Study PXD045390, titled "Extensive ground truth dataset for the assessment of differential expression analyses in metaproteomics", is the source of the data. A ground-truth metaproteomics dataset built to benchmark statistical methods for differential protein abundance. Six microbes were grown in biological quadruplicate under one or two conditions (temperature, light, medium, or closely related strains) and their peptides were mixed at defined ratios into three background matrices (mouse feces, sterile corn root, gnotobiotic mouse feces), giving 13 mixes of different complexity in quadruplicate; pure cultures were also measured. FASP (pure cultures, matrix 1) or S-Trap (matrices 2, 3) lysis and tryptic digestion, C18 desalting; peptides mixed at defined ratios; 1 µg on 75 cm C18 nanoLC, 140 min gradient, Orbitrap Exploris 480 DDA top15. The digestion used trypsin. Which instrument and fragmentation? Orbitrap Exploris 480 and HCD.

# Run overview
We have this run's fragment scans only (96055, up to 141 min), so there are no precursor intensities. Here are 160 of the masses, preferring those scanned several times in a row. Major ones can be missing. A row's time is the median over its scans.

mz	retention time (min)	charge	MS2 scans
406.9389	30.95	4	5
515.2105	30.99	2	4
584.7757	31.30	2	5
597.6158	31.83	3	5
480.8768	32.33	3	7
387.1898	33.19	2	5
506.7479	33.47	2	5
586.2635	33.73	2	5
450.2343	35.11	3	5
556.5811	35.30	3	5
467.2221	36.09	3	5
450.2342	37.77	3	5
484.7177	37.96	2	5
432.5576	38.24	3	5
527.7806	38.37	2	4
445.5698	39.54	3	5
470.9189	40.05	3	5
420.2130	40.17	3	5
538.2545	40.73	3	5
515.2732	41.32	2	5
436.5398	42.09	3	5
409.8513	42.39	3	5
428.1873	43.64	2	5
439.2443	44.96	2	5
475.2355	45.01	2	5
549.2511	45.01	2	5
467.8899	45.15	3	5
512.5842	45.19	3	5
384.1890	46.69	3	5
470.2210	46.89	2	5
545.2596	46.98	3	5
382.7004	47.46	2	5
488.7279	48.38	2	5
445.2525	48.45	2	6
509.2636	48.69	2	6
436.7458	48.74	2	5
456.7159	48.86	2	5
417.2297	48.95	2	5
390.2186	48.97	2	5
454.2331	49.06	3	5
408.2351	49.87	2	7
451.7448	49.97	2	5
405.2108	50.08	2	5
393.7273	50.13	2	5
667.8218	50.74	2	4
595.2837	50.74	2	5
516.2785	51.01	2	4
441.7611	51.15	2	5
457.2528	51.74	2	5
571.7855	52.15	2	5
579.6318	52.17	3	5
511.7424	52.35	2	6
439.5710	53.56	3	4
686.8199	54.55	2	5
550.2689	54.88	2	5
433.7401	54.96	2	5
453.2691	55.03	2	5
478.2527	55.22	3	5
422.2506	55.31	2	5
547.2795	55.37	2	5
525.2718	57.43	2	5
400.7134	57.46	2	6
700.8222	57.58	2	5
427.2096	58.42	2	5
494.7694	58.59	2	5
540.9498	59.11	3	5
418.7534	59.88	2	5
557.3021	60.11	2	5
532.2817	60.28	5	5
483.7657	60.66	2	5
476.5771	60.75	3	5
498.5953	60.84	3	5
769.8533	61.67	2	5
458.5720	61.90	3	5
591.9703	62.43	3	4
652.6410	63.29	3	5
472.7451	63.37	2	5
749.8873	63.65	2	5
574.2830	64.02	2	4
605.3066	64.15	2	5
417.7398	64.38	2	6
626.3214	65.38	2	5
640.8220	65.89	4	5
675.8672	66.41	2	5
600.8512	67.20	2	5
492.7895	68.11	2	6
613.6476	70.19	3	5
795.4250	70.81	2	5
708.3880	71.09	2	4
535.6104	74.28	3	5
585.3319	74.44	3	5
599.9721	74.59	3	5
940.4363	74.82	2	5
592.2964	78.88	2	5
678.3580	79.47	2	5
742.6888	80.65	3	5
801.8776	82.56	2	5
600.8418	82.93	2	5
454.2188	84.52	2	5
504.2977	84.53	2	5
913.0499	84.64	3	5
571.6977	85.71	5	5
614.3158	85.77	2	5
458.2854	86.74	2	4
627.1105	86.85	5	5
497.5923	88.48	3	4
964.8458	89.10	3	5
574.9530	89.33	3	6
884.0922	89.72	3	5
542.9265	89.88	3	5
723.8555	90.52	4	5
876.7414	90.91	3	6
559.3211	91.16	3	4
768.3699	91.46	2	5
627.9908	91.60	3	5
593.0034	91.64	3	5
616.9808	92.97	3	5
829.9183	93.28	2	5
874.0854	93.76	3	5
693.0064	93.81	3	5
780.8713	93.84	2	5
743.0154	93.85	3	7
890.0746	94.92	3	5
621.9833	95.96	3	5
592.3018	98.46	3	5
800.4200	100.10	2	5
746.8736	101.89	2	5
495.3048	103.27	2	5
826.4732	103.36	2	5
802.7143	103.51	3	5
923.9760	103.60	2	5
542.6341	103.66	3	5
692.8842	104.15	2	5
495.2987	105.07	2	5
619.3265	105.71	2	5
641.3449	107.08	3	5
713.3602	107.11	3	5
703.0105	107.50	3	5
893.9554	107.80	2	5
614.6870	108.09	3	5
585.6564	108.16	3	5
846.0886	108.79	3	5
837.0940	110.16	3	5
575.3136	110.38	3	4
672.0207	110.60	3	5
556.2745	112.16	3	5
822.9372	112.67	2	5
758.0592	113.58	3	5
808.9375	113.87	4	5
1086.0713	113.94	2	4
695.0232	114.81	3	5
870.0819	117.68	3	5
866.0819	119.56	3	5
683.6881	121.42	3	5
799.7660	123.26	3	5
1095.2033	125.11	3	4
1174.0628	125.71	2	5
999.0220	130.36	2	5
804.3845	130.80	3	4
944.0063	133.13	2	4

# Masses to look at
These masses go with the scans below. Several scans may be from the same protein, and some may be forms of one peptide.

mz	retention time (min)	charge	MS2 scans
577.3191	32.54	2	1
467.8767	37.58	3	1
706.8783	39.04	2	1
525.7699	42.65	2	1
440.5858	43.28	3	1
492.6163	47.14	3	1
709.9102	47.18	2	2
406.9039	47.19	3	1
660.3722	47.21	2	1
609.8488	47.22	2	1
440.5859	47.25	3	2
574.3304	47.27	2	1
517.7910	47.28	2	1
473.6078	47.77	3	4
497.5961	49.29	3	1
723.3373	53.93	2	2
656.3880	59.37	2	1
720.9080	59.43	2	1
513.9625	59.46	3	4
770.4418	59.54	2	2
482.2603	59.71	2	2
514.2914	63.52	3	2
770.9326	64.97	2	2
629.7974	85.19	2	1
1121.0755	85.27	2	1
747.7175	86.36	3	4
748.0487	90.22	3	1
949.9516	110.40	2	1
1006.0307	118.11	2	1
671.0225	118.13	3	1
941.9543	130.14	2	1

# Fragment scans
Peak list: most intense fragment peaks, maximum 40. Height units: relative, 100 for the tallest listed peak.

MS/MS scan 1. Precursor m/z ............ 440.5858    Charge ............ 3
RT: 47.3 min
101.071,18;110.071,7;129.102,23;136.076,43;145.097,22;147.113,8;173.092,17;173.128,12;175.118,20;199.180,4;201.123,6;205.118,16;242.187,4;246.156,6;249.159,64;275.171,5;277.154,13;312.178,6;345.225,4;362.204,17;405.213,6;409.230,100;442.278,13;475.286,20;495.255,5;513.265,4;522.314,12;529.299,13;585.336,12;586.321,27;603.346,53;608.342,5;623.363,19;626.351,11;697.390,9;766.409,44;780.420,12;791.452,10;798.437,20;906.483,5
Top hit: TAIKDPATLPHR
Reliability: 99%
Protein: Glyceraldehyde-3-phosphate dehydrogenase (gap, Q1MC35, Rhizobium johnstonii)
Matched peaks: 175.118 (y1), 312.178 (y2), 409.230 (y3), 205.118 (y3++), 522.314 (y4), 623.363 (y5), 791.452 (y7), 906.483 (y8), 173.092 (b2), 529.299 (b5), 626.351 (b6), 697.390 (b7), 798.437 (b8), 608.342 (b6-H2O), 780.420 (b8-H2O), 145.097 (a2), 242.187 (IK internal), 110.071 (imm. H)

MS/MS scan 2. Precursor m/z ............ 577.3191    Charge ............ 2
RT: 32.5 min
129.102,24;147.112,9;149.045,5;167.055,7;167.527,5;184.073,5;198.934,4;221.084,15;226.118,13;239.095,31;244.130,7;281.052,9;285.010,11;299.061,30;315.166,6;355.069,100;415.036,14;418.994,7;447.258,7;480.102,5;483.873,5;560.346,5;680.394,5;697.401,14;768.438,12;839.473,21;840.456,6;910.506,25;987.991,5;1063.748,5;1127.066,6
Top hit: DKAAAHLTAGAK
Reliability: 99%
Protein: Glyceraldehyde-3-phosphate dehydrogenase (gap, Q1MC35, Rhizobium johnstonii)
Matched peaks: 147.112 (y1), 447.258 (y5), 560.346 (y6), 697.401 (y7), 768.438 (y8), 839.473 (y9), 910.506 (y10), 244.130 (b2), 315.166 (b3), 129.102 (y1-H2O), 226.118 (b2-H2O)

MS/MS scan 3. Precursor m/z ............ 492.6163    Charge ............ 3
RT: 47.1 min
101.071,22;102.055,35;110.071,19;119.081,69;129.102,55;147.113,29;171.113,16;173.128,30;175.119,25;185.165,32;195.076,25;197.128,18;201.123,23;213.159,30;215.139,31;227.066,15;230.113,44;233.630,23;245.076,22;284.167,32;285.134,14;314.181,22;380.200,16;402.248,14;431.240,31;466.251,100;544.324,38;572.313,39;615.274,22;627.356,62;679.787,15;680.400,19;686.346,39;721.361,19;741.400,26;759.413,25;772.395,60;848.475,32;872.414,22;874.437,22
Top hit: none found

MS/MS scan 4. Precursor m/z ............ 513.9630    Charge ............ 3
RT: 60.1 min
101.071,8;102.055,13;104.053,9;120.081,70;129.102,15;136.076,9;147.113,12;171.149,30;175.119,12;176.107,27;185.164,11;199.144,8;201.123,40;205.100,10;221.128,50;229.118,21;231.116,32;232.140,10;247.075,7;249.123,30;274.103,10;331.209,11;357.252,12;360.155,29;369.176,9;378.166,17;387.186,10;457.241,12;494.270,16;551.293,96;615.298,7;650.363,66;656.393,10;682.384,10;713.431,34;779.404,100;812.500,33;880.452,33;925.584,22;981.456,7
Top hit: VEGDTIIVGNGKPIK
Reliability: 90%
Protein: Glyceraldehyde-3-phosphate dehydrogenase (gap, Q1MC35, Rhizobium johnstonii)
Matched peaks: 147.113 (y1), 357.252 (y3), 713.431 (y7), 812.500 (y8), 925.584 (y9), 229.118 (b2), 615.298 (b6), 129.102 (y1-H2O), 201.123 (a2), 102.055 (imm. E)
Probable second peptide in the scan: FTEVGYVGR, charge 2, m/z 514.26; its peaks: 175.119 (y1), 232.140 (y2), 249.123 (b2), 331.209 (y3), 378.166 (b3), 494.270 (y4), 551.293 (y5), 650.363 (y6), 779.404 (y7), 880.452 (y8)

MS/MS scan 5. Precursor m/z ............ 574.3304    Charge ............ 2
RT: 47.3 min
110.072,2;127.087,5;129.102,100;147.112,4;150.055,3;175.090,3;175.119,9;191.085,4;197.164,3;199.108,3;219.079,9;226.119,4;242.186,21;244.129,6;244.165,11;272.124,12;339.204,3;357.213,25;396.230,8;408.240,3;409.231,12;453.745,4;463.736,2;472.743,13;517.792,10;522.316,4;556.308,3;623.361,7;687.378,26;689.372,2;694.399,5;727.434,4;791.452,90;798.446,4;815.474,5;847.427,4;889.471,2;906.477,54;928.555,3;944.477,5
Compared with scan 1, the neutral mass is about 172.09 Da lighter. Shared peaks include that scan's y1, y3, y4, y5, y7 and y8. Shifted by that mass: that scan's b5 to 357.213 (b3 here).
Top hit: IKDPATLPHR
Reliability: 99%
Protein: Glyceraldehyde-3-phosphate dehydrogenase (gap, Q1MC35, Rhizobium johnstonii)
Matched peaks: 175.119 (y1), 409.231 (y3), 522.316 (y4), 623.361 (y5), 694.399 (y6), 791.452 (y7), 396.230 (y7++), 906.477 (y8), 453.745 (y8++), 517.792 (y9++), 242.186 (b2), 357.213 (b3), 339.204 (b3-H2O), 244.129 (KD internal), 110.072 (imm. H)

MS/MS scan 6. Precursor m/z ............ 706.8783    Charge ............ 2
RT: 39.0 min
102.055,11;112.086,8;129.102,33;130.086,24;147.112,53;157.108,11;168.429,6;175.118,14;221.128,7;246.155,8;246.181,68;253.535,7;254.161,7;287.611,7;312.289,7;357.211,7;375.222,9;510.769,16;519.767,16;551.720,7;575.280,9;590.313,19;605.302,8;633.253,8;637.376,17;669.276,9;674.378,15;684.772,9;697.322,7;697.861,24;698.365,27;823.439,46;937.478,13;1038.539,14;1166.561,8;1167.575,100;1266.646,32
Top hit: RPVNAVADNTEVK
Reliability: 99%
Protein: NAD kinase (nadK, Q1MIG0, Rhizobium johnstonii)
Matched peaks: 147.112 (y1), 246.181 (y2), 375.222 (y3), 590.313 (y5), 254.161 (b2), 637.376 (b6), 823.439 (b8), 937.478 (b9), 1038.539 (b10), 519.767 (b10++), 1167.575 (b11), 1266.646 (b12), 129.102 (y1-H2O), 130.086 (y1-NH3), 357.211 (y3-H2O), 510.769 (b10-H2O++), 575.280 (b11-H2O++), 697.861 (prec-H2O++), 698.365 (prec-NH3++), 102.055 (imm. E), 112.086 (imm. R-NH3)

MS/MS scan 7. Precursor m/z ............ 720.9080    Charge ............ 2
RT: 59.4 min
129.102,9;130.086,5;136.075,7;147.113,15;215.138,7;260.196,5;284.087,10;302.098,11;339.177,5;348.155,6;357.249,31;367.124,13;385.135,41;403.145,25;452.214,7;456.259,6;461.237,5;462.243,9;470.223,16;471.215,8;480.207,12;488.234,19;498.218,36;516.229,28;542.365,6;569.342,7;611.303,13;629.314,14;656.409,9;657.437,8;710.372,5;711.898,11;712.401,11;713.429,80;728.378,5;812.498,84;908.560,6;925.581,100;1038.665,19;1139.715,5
Compared with scan 4, the neutral mass is about 99.07 Da lighter. Recurring here: scan 4's y1, y3, y7, y8 and y9. Moved by the same mass: that scan's b6 to 516.229 (b5 here).
Top hit: EGDTIIVGNGKPIK
Reliability: 99%
Protein: Glyceraldehyde-3-phosphate dehydrogenase (gap, Q1MC35, Rhizobium johnstonii)
Matched peaks: 147.113 (y1), 260.196 (y2), 357.249 (y3), 542.365 (y5), 656.409 (y6), 713.429 (y7), 812.498 (y8), 925.581 (y9), 1038.665 (y10), 1139.715 (y11), 302.098 (b3), 403.145 (b4), 516.229 (b5), 629.314 (b6), 728.378 (b7), 129.102 (y1-H2O), 130.086 (y1-NH3), 908.560 (y9-NH3), 284.087 (b3-H2O), 385.135 (b4-H2O), 498.218 (b5-H2O), 611.303 (b6-H2O), 710.372 (b7-H2O), 488.234 (a5), 711.898 (prec-H2O++), 215.138 (TI internal), 712.401 (prec-H2O++ M+1)

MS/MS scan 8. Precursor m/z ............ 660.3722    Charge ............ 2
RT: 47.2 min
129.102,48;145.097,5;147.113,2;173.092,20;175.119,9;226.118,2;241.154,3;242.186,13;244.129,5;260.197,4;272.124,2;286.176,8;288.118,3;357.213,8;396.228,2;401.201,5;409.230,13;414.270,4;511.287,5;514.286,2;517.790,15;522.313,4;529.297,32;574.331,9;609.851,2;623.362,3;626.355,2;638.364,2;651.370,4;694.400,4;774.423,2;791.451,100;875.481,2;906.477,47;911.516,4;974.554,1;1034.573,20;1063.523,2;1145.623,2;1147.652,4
Same neutral mass as scan 1, in a different charge state and at about the same time. The peaks in common include scan 1's b5, b6, y1, y3, y4, y5, y7 and y8.
Top hit: TAIKDPATLPHR
Reliability: 99%
Protein: Glyceraldehyde-3-phosphate dehydrogenase (gap, Q1MC35, Rhizobium johnstonii)
Matched peaks: 175.119 (y1), 409.230 (y3), 522.313 (y4), 623.362 (y5), 694.400 (y6), 791.451 (y7), 396.228 (y7++), 906.477 (y8), 1034.573 (y9), 517.790 (y9++), 1147.652 (y10), 574.331 (y10++), 609.851 (y11++), 173.092 (b2), 286.176 (b3), 414.270 (b4), 529.297 (b5), 626.355 (b6), 911.516 (b9), 1145.623 (b11), 774.423 (y7-NH3), 511.287 (b5-H2O), 145.097 (a2), 651.370 (prec-H2O++), 242.186 (IK internal), 244.129 (KD internal), 357.213 (IKD internal)

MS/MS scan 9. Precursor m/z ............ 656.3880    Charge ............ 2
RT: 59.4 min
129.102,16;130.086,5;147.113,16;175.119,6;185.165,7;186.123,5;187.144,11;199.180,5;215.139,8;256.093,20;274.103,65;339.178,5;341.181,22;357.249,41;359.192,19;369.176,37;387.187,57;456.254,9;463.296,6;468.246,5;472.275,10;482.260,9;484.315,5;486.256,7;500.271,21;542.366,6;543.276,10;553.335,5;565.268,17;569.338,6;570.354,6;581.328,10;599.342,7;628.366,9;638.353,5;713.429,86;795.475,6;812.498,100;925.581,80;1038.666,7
Relative to scan 7, this peptide measures about 129.04 Da lighter. Shared peaks include that scan's y1, y3, y5, y7, y8, y9 and y10. Shifted by that mass: that scan's b4 to 274.103 (b3 here), b5 to 387.187 (b4 here), b6 to 500.271 (b5 here), b7 to 599.342 (b6 here).
Top hit: GDTIIVGNGKPIK
Reliability: 99%
Protein: Glyceraldehyde-3-phosphate dehydrogenase (gap, Q1MC35, Rhizobium johnstonii)
Matched peaks: 147.113 (y1), 357.249 (y3), 542.366 (y5), 713.429 (y7), 812.498 (y8), 925.581 (y9), 463.296 (y9++), 1038.666 (y10), 274.103 (b3), 387.187 (b4), 500.271 (b5), 599.342 (b6), 129.102 (y1-H2O), 130.086 (y1-NH3), 795.475 (y8-NH3), 256.093 (b3-H2O), 369.176 (b4-H2O), 482.260 (b5-H2O), 581.328 (b6-H2O), 638.353 (b7-H2O), 359.192 (a4), 472.275 (a5), 186.123 (GK internal), 187.144 (TI-CO internal), 215.139 (TI internal)

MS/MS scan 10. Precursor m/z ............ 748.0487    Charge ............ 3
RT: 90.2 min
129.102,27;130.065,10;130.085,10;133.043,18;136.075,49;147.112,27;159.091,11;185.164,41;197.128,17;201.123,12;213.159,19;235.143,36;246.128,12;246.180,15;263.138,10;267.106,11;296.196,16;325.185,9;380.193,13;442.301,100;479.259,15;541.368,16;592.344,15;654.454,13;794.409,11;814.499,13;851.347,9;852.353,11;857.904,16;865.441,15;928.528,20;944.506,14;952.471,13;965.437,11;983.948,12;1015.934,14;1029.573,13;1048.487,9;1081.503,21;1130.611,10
Top hit: EHLVISN(deam)ASC(cam)TTNC(cam)LVPVVK
Reliability: 95%
Protein: Glyceraldehyde-3-phosphate dehydrogenase (gap, Q1MC35, Rhizobium johnstonii)
Matched peaks: 147.112 (y1), 246.180 (y2), 442.301 (y4), 541.368 (y5), 654.454 (y6), 928.528 (y8), 1029.573 (y9), 1130.611 (y10), 267.106 (b2), 380.193 (b3), 479.259 (b4), 592.344 (b5), 794.409 (b7), 865.441 (b8), 952.471 (b9), 129.102 (y1-H2O), 130.085 (y1-NH3), 185.164 (LV-CO internal), 197.128 (VP internal), 201.123 (IS internal), 213.159 (LV internal), 296.196 (VPV internal), 133.043 (imm. C(cam))

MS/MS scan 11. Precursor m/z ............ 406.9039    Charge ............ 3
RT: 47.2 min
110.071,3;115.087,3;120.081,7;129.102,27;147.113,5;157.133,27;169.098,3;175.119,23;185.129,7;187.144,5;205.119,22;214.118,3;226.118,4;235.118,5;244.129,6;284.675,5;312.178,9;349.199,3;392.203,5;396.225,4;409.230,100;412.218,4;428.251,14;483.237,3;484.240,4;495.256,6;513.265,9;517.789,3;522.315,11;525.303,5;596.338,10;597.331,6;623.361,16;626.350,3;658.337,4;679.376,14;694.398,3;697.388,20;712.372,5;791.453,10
Against scan 5, this peptide measures about 71.04 Da heavier. Recurring here: that scan's y1, y3, y4, y5, y6, y7, y7++ and y9++. Moved by the same mass: that scan's b3 to 428.251 (b4 here).
Top hit: AIKDPATLPHR
Reliability: 99%
Protein: Glyceraldehyde-3-phosphate dehydrogenase (gap, Q1MC35, Rhizobium johnstonii)
Matched peaks: 175.119 (y1), 312.178 (y2), 409.230 (y3), 205.119 (y3++), 522.315 (y4), 623.361 (y5), 694.398 (y6), 791.453 (y7), 396.225 (y7++), 517.789 (y9++), 185.129 (b2), 428.251 (b4), 525.303 (b5), 596.338 (b6), 697.388 (b7), 349.199 (b7++), 392.203 (y3-NH3), 679.376 (b7-H2O), 157.133 (a2), 169.098 (PA internal), 235.118 (PH internal), 244.129 (KD internal), 412.218 (KDPA internal), 110.071 (imm. H)

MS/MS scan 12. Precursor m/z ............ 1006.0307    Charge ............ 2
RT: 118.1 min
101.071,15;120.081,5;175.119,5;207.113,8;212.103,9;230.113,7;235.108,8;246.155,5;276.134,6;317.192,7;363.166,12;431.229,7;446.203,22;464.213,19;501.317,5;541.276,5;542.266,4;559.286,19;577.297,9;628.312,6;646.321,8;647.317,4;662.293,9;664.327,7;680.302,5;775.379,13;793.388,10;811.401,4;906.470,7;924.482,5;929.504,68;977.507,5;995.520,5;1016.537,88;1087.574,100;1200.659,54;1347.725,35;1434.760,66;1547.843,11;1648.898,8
Top hit: SFQTLSFLASPTTEALAAR
Reliability: 50%
Alternatives: SFQTLSFIASPTTEALAAR (prob. 50%)
Leucine and isoleucine cannot be told apart here.
Protein: NAD kinase (nadK, Q1MIG0, Rhizobium johnstonii)
Matched peaks (top candidate): 175.119 (y1), 246.155 (y2), 317.192 (y3), 501.317 (y5), 929.504 (y9), 1016.537 (y10), 1087.574 (y11), 1200.659 (y12), 1347.725 (y13), 1434.760 (y14), 1547.843 (y15), 1648.898 (y16), 235.108 (b2), 363.166 (b3), 464.213 (b4), 577.297 (b5), 664.327 (b6), 811.401 (b7), 924.482 (b8), 995.520 (b9), 446.203 (b4-H2O), 559.286 (b5-H2O), 646.321 (b6-H2O), 793.388 (b7-H2O), 906.470 (b8-H2O), 977.507 (b9-H2O), 207.113 (a2), 212.103 (QT-H2O internal), 230.113 (QT internal), 276.134 (FQ internal), 101.071 (imm. Q), 120.081 (imm. F)

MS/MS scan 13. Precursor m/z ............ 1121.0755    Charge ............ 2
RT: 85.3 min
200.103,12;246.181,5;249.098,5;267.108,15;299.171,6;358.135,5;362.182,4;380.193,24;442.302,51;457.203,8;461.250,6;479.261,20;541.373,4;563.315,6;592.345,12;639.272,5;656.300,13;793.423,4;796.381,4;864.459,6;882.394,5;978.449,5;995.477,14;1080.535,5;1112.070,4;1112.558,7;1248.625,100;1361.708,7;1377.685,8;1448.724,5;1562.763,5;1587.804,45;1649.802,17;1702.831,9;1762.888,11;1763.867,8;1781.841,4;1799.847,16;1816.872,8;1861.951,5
Compared with scan 10, this peptide measures about 0.99 Da lighter. Recurring here: that scan's b2, b3, b4, b5, y2, y4 and y5. Shifted by that mass: that scan's b7 to 793.423, b8 to 864.459.
Top hit: EHLVISNASC(cam)TTNC(cam)LVPVVK
Reliability: 99%
Protein: Glyceraldehyde-3-phosphate dehydrogenase (gap, Q1MC35, Rhizobium johnstonii)
Matched peaks: 246.181 (y2), 442.302 (y4), 541.373 (y5), 1377.685 (y12), 1448.724 (y13), 1562.763 (y14), 1649.802 (y15), 1762.888 (y16), 1861.951 (y17), 267.108 (b2), 380.193 (b3), 479.261 (b4), 592.345 (b5), 793.423 (b7), 864.459 (b8), 1799.847 (b16), 249.098 (b2-H2O), 362.182 (b3-H2O), 461.250 (b4-H2O), 1781.841 (b16-H2O), 1112.070 (prec-H2O++), 1112.558 (prec-NH3++)
Probable second peptide in the scan: AQVQNDPEIPAGTEMVSTTVR, charge 2, m/z 1122.05; its peaks: 200.103 (b2), 299.171 (b3), 563.315 (y5), 656.300 (b6), 882.394 (b8), 995.477 (b9), 1080.535 (y10), 1248.625 (y12), 1361.708 (y13), 1587.804 (y15), 1702.831 (y16), 1816.872 (y17)

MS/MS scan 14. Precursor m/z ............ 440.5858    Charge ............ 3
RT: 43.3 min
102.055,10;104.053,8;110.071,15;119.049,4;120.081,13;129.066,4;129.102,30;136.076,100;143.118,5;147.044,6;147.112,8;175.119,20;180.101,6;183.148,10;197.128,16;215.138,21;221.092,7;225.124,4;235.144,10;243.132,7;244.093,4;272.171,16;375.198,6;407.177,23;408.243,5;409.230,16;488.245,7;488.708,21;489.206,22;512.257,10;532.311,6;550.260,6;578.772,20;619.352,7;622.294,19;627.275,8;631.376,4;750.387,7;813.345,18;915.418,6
Top hit: TAIKDPATLPHR
Reliability: 25%
Protein: Glyceraldehyde-3-phosphate dehydrogenase (gap, Q1MC35, Rhizobium johnstonii), if the peptide is right
Matched peaks: 175.119 (y1), 409.230 (y3), 110.071 (imm. H)

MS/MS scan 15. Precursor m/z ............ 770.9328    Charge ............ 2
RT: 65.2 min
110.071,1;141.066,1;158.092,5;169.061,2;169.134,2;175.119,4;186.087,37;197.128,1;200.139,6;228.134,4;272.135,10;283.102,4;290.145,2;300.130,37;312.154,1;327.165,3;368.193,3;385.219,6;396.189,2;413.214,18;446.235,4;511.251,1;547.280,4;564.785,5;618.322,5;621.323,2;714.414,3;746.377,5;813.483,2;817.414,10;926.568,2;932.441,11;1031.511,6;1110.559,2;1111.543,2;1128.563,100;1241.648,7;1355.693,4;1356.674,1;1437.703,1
Top hit: unidentified

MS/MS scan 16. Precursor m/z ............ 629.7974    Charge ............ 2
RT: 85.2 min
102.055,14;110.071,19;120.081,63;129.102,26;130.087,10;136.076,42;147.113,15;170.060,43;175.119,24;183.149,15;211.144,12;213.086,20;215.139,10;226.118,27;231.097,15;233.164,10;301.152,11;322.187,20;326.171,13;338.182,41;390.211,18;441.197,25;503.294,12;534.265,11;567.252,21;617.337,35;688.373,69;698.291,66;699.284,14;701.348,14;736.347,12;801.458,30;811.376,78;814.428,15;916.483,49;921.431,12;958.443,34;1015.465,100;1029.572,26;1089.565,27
Top hit: GSVGFLMNDYR
Reliability: 99%
Protein: NAD kinase (nadK, Q1MIG0, Rhizobium johnstonii)
Matched peaks: 175.119 (y1), 338.182 (y2), 567.252 (y4), 698.291 (y5), 811.376 (y6), 958.443 (y7), 1015.465 (y8), 301.152 (b4), 226.118 (b3-H2O), 120.081 (imm. F), 136.076 (imm. Y)
Probable second peptide in the scan: ETLDLANLSGAR, charge 2, m/z 630.33; its peaks: 231.097 (b2), 390.211 (y4), 503.294 (y5), 617.337 (y6), 688.373 (y7), 801.458 (y8), 916.483 (y9), 1029.572 (y10)

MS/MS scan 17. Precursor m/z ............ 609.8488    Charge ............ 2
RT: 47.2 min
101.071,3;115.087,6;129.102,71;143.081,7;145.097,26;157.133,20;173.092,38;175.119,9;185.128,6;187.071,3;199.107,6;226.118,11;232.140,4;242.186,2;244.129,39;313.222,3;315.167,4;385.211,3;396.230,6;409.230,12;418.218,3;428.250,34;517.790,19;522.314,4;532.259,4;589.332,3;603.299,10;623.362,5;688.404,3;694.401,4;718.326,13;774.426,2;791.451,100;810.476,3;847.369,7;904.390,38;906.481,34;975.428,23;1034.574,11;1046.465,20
The same neutral mass as scan 11, at another charge and at about the same time. Shared peaks include scan 11's y1, y3, y4, y5, y6, y7, y7++ and y9++.
Top hit: AIKDPATLPHR
Reliability: 99%
Protein: Glyceraldehyde-3-phosphate dehydrogenase (gap, Q1MC35, Rhizobium johnstonii)
Matched peaks: 175.119 (y1), 409.230 (y3), 522.314 (y4), 623.362 (y5), 694.401 (y6), 791.451 (y7), 396.230 (y7++), 906.481 (y8), 1034.574 (y9), 517.790 (y9++), 185.128 (b2), 313.222 (b3), 428.250 (b4), 810.476 (b8), 774.426 (y7-NH3), 157.133 (a2), 145.097 (AT-CO internal), 173.092 (AT internal), 242.186 (IK internal), 244.129 (KD internal)

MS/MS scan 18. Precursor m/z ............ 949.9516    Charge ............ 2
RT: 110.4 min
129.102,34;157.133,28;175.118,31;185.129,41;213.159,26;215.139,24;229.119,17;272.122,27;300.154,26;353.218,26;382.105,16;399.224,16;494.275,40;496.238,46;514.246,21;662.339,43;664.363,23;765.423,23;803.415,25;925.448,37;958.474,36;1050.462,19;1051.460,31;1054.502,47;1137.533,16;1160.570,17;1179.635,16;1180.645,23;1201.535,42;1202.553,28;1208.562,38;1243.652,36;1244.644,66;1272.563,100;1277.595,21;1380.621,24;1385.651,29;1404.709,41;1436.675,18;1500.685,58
Top hit: ELGVDIAM(ox)EC(cam)TGIFTAR
Reliability: 99%
Protein: Glyceraldehyde-3-phosphate dehydrogenase (gap, Q1MC35, Rhizobium johnstonii)
Matched peaks: 175.118 (y1), 494.275 (y4), 765.423 (y7), 925.448 (y8), 1054.502 (y9), 1201.535 (y10), 1272.563 (y11), 1385.651 (y12), 1500.685 (y13), 300.154 (b3), 399.224 (b4), 514.246 (b5), 1137.533 (y10-CH4SO), 1208.562 (y11-CH4SO), 1436.675 (y13-CH4SO), 496.238 (b5-H2O), 215.139 (a2), 157.133 (IA-CO internal), 185.129 (IA internal), 229.119 (DI internal), 272.122 (GVD internal)

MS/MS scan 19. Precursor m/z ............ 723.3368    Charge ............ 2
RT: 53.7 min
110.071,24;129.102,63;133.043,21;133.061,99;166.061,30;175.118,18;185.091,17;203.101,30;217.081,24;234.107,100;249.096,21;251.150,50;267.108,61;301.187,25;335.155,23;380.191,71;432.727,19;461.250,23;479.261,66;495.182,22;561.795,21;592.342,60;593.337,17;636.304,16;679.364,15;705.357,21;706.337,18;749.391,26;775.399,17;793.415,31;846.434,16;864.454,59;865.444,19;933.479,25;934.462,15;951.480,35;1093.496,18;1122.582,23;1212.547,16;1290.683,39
Relative to scan 13, the neutral mass is about 795.48 Da lighter. Shared peaks include that scan's b2, b3, b4, b5, b7 and b8.
Top hit: EHLVISNASC(cam)TTN
Reliability: 99%
Protein: Glyceraldehyde-3-phosphate dehydrogenase (gap, Q1MC35, Rhizobium johnstonii)
Matched peaks: 133.061 (y1), 234.107 (y2), 335.155 (y3), 495.182 (y4), 267.108 (b2), 380.191 (b3), 479.261 (b4), 592.342 (b5), 679.364 (b6), 793.415 (b7), 864.454 (b8), 432.727 (b8++), 951.480 (b9), 1212.547 (b11), 217.081 (y2-NH3), 249.096 (b2-H2O), 461.250 (b4-H2O), 775.399 (b7-H2O), 846.434 (b8-H2O), 933.479 (b9-H2O), 934.462 (b9-NH3), 1093.496 (b10-H2O), 185.091 (TT-H2O internal), 203.101 (TT internal), 251.150 (HL internal), 110.071 (imm. H), 133.043 (imm. C(cam))

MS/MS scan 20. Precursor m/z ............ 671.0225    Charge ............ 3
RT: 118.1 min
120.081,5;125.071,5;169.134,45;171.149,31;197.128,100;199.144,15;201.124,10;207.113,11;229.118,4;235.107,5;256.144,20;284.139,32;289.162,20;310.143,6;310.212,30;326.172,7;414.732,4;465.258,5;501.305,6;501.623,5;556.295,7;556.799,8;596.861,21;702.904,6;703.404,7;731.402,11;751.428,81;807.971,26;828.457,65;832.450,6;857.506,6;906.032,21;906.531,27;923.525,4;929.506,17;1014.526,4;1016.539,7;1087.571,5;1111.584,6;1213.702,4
Top hit: SFQTLSFLASPTTEALAAR
Reliability: 45%
Alternatives: SFQTLSFIASPTTEALAAR (prob. 45%)
Leucine and isoleucine cannot be told apart here.
Protein: NAD kinase (nadK, Q1MIG0, Rhizobium johnstonii)
Matched peaks (top candidate): 501.305 (y5), 731.402 (y7), 832.450 (y8), 929.506 (y9), 465.258 (y9++), 1016.539 (y10), 1087.571 (y11), 235.107 (b2), 207.113 (a2), 120.081 (imm. F)

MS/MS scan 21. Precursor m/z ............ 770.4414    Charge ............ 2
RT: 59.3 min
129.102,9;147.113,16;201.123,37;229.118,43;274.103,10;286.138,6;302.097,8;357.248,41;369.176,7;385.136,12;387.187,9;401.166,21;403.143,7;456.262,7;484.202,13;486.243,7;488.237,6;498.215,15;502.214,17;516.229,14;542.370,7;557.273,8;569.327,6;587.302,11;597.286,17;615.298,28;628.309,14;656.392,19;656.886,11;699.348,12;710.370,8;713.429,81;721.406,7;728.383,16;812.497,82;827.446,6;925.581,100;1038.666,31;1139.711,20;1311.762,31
The same neutral mass as scan 4, in a different charge state. The peaks in common include that scan's b2, b6, y1, y3, y7, y8 and y9.
Top hit: VEGDTIIVGNGKPIK
Reliability: 99%
Protein: Glyceraldehyde-3-phosphate dehydrogenase (gap, Q1MC35, Rhizobium johnstonii)
Matched peaks: 147.113 (y1), 357.248 (y3), 542.370 (y5), 713.429 (y7), 812.497 (y8), 925.581 (y9), 1038.666 (y10), 1139.711 (y11), 1311.762 (y13), 229.118 (b2), 286.138 (b3), 401.166 (b4), 502.214 (b5), 615.298 (b6), 728.383 (b7), 827.446 (b8), 129.102 (y1-H2O), 484.202 (b5-H2O), 597.286 (b6-H2O), 710.370 (b7-H2O), 201.123 (a2), 587.302 (a6), 274.103 (GDT internal), 302.097 (EGD internal), 387.187 (GDTI internal), 403.143 (EGDT internal)

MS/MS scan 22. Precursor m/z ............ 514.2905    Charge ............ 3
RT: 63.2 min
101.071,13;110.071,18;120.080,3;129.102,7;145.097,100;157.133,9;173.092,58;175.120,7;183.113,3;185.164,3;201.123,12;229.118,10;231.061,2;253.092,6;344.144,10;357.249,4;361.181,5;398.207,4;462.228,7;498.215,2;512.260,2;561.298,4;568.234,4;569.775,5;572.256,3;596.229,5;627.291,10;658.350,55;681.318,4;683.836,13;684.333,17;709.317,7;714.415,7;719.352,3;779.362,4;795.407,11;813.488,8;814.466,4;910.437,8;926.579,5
Relative to scan 21, the neutral mass is about 0.98 Da heavier. The peaks in common include that scan's b2 and y3. Moved by the same mass: scan 21's y7 to 714.415, y8 to 813.488, y9 to 926.579.
Top hit: VEGDTIIVGN(deam)GKPIK
Reliability: 75%
Protein: Glyceraldehyde-3-phosphate dehydrogenase (gap, Q1MC35, Rhizobium johnstonii), if the peptide is right
Matched peaks: 357.249 (y3), 714.415 (y7), 813.488 (y8), 926.579 (y9), 229.118 (b2), 129.102 (y1-H2O), 201.123 (a2)

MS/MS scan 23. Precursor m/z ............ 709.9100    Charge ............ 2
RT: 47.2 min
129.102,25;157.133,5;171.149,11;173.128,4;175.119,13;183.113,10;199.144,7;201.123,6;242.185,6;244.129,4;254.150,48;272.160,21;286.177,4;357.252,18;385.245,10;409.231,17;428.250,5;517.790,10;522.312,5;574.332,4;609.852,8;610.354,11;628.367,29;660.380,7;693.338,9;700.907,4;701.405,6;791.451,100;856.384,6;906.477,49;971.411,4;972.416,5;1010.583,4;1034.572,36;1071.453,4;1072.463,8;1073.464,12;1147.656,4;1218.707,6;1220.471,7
Relative to scan 1, this peptide measures about 99.07 Da heavier. Recurring here: scan 1's y1, y3, y4, y7 and y8. Shifted by that mass: that scan's b2 to 272.160 (b3 here), b5 to 628.367 (b6 here).
Top hit: VTAIKDPATLPHR
Reliability: 99%
Protein: Glyceraldehyde-3-phosphate dehydrogenase (gap, Q1MC35, Rhizobium johnstonii)
Matched peaks: 175.119 (y1), 409.231 (y3), 522.312 (y4), 791.451 (y7), 906.477 (y8), 1034.572 (y9), 517.790 (y9++), 1147.656 (y10), 574.332 (y10++), 609.852 (y11++), 660.380 (y12++), 201.123 (b2), 272.160 (b3), 385.245 (b4), 628.367 (b6), 1010.583 (b10), 183.113 (b2-H2O), 254.150 (b3-H2O), 610.354 (b6-H2O), 173.128 (a2), 357.252 (a4), 700.907 (prec-H2O++), 242.185 (IK internal), 244.129 (KD internal), 286.177 (TAI internal), 428.250 (AIKD internal), 701.405 (prec-H2O++ M+1)

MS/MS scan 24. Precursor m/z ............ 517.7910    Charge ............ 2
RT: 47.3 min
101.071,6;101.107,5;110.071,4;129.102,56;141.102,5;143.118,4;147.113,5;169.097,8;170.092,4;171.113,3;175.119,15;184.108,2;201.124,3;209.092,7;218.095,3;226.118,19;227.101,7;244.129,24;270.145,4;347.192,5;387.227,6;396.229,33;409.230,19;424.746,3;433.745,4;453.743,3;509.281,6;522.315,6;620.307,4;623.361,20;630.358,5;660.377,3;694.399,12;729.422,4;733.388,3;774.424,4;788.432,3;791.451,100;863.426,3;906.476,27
Relative to scan 5, this peptide measures about 113.08 Da lighter. Recurring here: scan 5's y3, y4, y5, y6, y7, y7++, y8 and y8++. Moved by the same mass: scan 5's b3 to 244.129 (b2 here).
Top hit: KDPATLPHR
Reliability: 99%
Protein: Glyceraldehyde-3-phosphate dehydrogenase (gap, Q1MC35, Rhizobium johnstonii)
Matched peaks: 175.119 (y1), 409.230 (y3), 522.315 (y4), 623.361 (y5), 694.399 (y6), 791.451 (y7), 396.229 (y7++), 906.476 (y8), 453.743 (y8++), 244.129 (b2), 774.424 (y7-NH3), 387.227 (y7-H2O++), 226.118 (b2-H2O), 227.101 (b2-NH3), 101.107 (a1), 509.281 (prec-NH3++), 141.102 (PA-CO internal), 169.097 (PA internal), 270.145 (PAT internal), 110.071 (imm. H)

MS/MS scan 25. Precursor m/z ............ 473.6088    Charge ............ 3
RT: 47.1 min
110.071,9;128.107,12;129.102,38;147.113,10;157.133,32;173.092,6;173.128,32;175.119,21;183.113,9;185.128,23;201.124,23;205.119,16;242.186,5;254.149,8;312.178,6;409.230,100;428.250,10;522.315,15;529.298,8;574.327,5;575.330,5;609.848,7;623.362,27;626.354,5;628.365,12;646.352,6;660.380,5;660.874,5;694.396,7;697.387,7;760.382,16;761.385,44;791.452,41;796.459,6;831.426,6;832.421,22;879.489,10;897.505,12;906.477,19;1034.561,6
The same neutral mass as scan 23, in a different charge state and at about the same time. The peaks in common include that scan's y1, y3, y4, y7, y8, y10++, y11++ and y12++.
Top hit: VTAIKDPATLPHR
Reliability: 99%
Protein: Glyceraldehyde-3-phosphate dehydrogenase (gap, Q1MC35, Rhizobium johnstonii)
Matched peaks: 175.119 (y1), 312.178 (y2), 409.230 (y3), 205.119 (y3++), 522.315 (y4), 623.362 (y5), 694.396 (y6), 791.452 (y7), 906.477 (y8), 574.327 (y10++), 609.848 (y11++), 660.380 (y12++), 201.124 (b2), 628.365 (b6), 796.459 (b8), 897.505 (b9), 183.113 (b2-H2O), 254.149 (b3-H2O), 879.489 (b9-H2O), 173.128 (a2), 157.133 (AI-CO internal), 173.092 (TA internal), 185.128 (AI internal), 242.186 (IK internal), 428.250 (AIKD internal), 110.071 (imm. H)

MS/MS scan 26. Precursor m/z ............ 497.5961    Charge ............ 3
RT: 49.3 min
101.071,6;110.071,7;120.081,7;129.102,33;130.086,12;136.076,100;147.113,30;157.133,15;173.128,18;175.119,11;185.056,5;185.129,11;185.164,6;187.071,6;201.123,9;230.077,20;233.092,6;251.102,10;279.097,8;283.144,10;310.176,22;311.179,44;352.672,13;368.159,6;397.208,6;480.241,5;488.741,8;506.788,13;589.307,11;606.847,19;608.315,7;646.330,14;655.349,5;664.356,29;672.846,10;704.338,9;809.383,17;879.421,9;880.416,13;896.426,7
Top hit: YDSIHGRFPATVK
Reliability: 90%
Protein: Glyceraldehyde-3-phosphate dehydrogenase (gap, Q1MC35, Rhizobium johnstonii)
Matched peaks: 147.113 (y1), 506.788 (y9++), 606.847 (y11++), 664.356 (y12++), 279.097 (b2), 488.741 (b8++), 672.846 (b12++), 129.102 (y1-H2O), 130.086 (y1-NH3), 201.123 (y4-NH3++), 655.349 (y12-H2O++), 251.102 (a2), 110.071 (imm. H), 120.081 (imm. F), 136.076 (imm. Y)

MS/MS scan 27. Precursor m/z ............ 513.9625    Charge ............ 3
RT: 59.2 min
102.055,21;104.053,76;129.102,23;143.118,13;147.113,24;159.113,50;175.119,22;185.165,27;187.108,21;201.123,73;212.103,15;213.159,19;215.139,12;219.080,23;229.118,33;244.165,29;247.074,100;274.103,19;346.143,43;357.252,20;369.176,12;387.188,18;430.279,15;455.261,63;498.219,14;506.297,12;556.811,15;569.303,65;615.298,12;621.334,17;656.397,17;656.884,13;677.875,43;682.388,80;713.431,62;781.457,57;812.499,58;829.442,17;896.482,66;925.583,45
The same precursor as scan 4. Shared peaks include scan 4's b2, b6, y1, y3, y7, y8 and y9.
Top hit: VEGDTIIVGNGKPIK
Reliability: 98%
Protein: Glyceraldehyde-3-phosphate dehydrogenase (gap, Q1MC35, Rhizobium johnstonii)
Matched peaks: 147.113 (y1), 357.252 (y3), 713.431 (y7), 812.499 (y8), 925.583 (y9), 229.118 (b2), 615.298 (b6), 129.102 (y1-H2O), 201.123 (a2), 274.103 (GDT internal), 387.188 (GDTI internal), 102.055 (imm. E)
Probable second peptide in the scan: MDVLNPNPK, charge 2, m/z 514.27; its peaks: 244.165 (y2), 247.074 (b2), 346.143 (b3), 455.261 (y4), 569.303 (y5), 682.388 (y6), 781.457 (y7), 896.482 (y8)

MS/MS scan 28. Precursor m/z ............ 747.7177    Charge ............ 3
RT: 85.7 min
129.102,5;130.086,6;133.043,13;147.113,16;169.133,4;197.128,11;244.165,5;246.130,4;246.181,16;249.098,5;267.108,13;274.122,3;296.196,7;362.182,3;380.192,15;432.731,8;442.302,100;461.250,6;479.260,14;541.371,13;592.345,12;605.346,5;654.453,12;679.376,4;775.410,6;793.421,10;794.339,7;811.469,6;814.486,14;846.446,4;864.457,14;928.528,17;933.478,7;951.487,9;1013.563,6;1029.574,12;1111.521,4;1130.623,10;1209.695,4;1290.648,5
The same neutral mass as scan 13, at another charge and at about the same time. Recurring here: scan 13's b3, b4, b5, b7, b8, y2, y4 and y5.
Top hit: EHLVISNASC(cam)TTNC(cam)LVPVVK
Reliability: 99%
Protein: Glyceraldehyde-3-phosphate dehydrogenase (gap, Q1MC35, Rhizobium johnstonii)
Matched peaks: 147.113 (y1), 246.181 (y2), 442.302 (y4), 541.371 (y5), 654.453 (y6), 814.486 (y7), 928.528 (y8), 1029.574 (y9), 1130.623 (y10), 1290.648 (y11), 267.108 (b2), 380.192 (b3), 479.260 (b4), 592.345 (b5), 679.376 (b6), 793.421 (b7), 864.457 (b8), 432.731 (b8++), 951.487 (b9), 1111.521 (b10), 794.339 (b14++), 129.102 (y1-H2O), 130.086 (y1-NH3), 249.098 (b2-H2O), 362.182 (b3-H2O), 461.250 (b4-H2O), 775.410 (b7-H2O), 846.446 (b8-H2O), 933.478 (b9-H2O), 169.133 (VP-CO internal), 197.128 (VP internal), 274.122 (C(cam)L internal), 296.196 (VPV internal), 133.043 (imm. C(cam))

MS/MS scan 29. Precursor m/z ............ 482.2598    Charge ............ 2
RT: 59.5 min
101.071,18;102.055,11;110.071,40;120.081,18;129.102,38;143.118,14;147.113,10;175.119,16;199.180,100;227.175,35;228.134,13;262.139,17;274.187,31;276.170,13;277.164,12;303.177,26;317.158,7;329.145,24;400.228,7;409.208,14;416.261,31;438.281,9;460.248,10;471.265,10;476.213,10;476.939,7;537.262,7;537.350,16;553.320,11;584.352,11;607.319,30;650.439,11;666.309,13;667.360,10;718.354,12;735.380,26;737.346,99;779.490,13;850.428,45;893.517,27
Top hit: ILAEQFKD
Reliability: 99%
Protein: NAD kinase (nadK, Q1MIG0, Rhizobium johnstonii)
Matched peaks: 262.139 (y2), 409.208 (y3), 537.262 (y4), 666.309 (y5), 737.346 (y6), 850.428 (y7), 227.175 (b2), 199.180 (a2), 329.145 (AEQ internal), 476.213 (AEQF internal), 101.071 (imm. Q), 102.055 (imm. E), 120.081 (imm. F)
Probable second peptide in the scan: RPLAVLENHLAGR, charge 3, m/z 482.62; its peaks: 175.119 (y1), 303.177 (y3), 416.261 (y4), 438.281 (b4), 537.350 (b5), 553.320 (y5), 667.360 (y6), 893.517 (b8)

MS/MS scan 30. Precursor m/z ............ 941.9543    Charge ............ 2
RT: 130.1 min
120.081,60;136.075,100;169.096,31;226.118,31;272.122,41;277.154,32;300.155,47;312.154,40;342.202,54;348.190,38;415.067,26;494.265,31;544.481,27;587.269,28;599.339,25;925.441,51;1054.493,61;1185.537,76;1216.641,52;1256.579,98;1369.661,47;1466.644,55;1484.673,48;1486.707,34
Against scan 18, this peptide measures about 15.99 Da lighter. The peaks in common include that scan's b3, y4, y8 and y9. Shifted by that mass: that scan's y10 to 1185.537, y11 to 1256.579, y12 to 1369.661, y13 to 1484.673.
Top hit: ELGVDIAMEC(cam)TGIFTAR
Reliability: 99%
Protein: Glyceraldehyde-3-phosphate dehydrogenase (gap, Q1MC35, Rhizobium johnstonii)
Matched peaks: 494.265 (y4), 925.441 (y8), 1054.493 (y9), 1185.537 (y10), 1256.579 (y11), 1369.661 (y12), 1484.673 (y13), 300.155 (b3), 272.122 (GVD internal), 120.081 (imm. F)

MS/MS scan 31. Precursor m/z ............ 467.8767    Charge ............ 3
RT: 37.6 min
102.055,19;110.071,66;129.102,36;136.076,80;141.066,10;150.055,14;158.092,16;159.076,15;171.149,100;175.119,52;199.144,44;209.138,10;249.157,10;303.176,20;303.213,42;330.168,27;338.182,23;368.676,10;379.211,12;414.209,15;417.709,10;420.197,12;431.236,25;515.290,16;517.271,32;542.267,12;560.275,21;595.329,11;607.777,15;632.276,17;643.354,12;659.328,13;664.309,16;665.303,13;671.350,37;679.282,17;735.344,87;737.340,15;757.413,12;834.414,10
Top hit: unidentified

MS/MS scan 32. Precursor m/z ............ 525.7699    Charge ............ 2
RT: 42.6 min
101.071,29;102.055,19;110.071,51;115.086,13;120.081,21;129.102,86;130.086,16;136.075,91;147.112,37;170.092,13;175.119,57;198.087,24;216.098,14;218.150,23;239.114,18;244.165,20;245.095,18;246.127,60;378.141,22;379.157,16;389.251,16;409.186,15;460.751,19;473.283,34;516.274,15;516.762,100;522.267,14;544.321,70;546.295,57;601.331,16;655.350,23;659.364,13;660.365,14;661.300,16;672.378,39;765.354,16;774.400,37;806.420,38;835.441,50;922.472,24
Top hit: QSYQAANLR
Reliability: 99%
Protein: NAD kinase (nadK, Q1MIG0, Rhizobium johnstonii)
Matched peaks: 175.119 (y1), 473.283 (y4), 544.321 (y5), 672.378 (y6), 835.441 (y7), 922.472 (y8), 216.098 (b2), 379.157 (b3), 655.350 (y6-NH3), 198.087 (b2-H2O), 101.071 (a1), 516.762 (prec-H2O++), 136.075 (imm. Y)

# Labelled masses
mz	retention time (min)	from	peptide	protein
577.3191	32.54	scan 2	DKAAAHLTAGAK	gap
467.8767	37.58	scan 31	unknown	-
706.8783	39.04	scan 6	RPVNAVADNTEVK	nadK
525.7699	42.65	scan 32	QSYQAANLR	nadK
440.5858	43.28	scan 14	TAIKDPATLPHR (only a guess)	gap, if the peptide is right
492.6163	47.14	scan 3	unknown	-
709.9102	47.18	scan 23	VTAIKDPATLPHR	gap
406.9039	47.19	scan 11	AIKDPATLPHR	gap
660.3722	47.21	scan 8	TAIKDPATLPHR	gap
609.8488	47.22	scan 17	AIKDPATLPHR	gap
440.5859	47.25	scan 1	TAIKDPATLPHR	gap
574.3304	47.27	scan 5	IKDPATLPHR	gap
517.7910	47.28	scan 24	KDPATLPHR	gap
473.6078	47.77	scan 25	VTAIKDPATLPHR	gap
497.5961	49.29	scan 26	YDSIHGRFPATVK	gap
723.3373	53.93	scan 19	EHLVISNASC(cam)TTN	gap
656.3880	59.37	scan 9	GDTIIVGNGKPIK	gap
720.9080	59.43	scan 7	EGDTIIVGNGKPIK	gap
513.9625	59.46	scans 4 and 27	VEGDTIIVGNGKPIK	gap
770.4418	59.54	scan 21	VEGDTIIVGNGKPIK	gap
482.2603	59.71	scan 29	ILAEQFKD	nadK
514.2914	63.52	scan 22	VEGDTIIVGN(deam)GKPIK (uncertain)	gap, if the peptide is right
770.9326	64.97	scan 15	unknown	-
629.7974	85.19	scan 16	GSVGFLMNDYR	nadK
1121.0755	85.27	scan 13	EHLVISNASC(cam)TTNC(cam)LVPVVK	gap
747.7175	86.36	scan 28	EHLVISNASC(cam)TTNC(cam)LVPVVK	gap
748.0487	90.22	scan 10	EHLVISN(deam)ASC(cam)TTNC(cam)LVPVVK	gap
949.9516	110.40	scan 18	ELGVDIAM(ox)EC(cam)TGIFTAR	gap
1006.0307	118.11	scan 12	SFQTLSFLASPTTEALAAR (I or L uncertain)	nadK
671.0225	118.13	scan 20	SFQTLSFLASPTTEALAAR (I or L uncertain)	nadK
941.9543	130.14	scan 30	ELGVDIAMEC(cam)TGIFTAR	gap

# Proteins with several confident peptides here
- Scans 1, 2, 4, 5, 7, 8, 9, 10, 11, 13, 17, 18, 19, 21, 23, 24, 25, 26, 27, 28 and 30: 13 peptides of Glyceraldehyde-3-phosphate dehydrogenase (gap, Q1MC35, Rhizobium johnstonii). These scans cover residues 49-118 and 145-164 of its 336 residues. Scans 14 and 22 may belong here too.
- Scans 6, 12, 16, 20, 29 and 32: 5 peptides of NAD kinase (nadK, Q1MIG0, Rhizobium johnstonii). These scans cover residues 4-22, 69-79, 123-131, 209-221 and 250-257 of its 257 residues.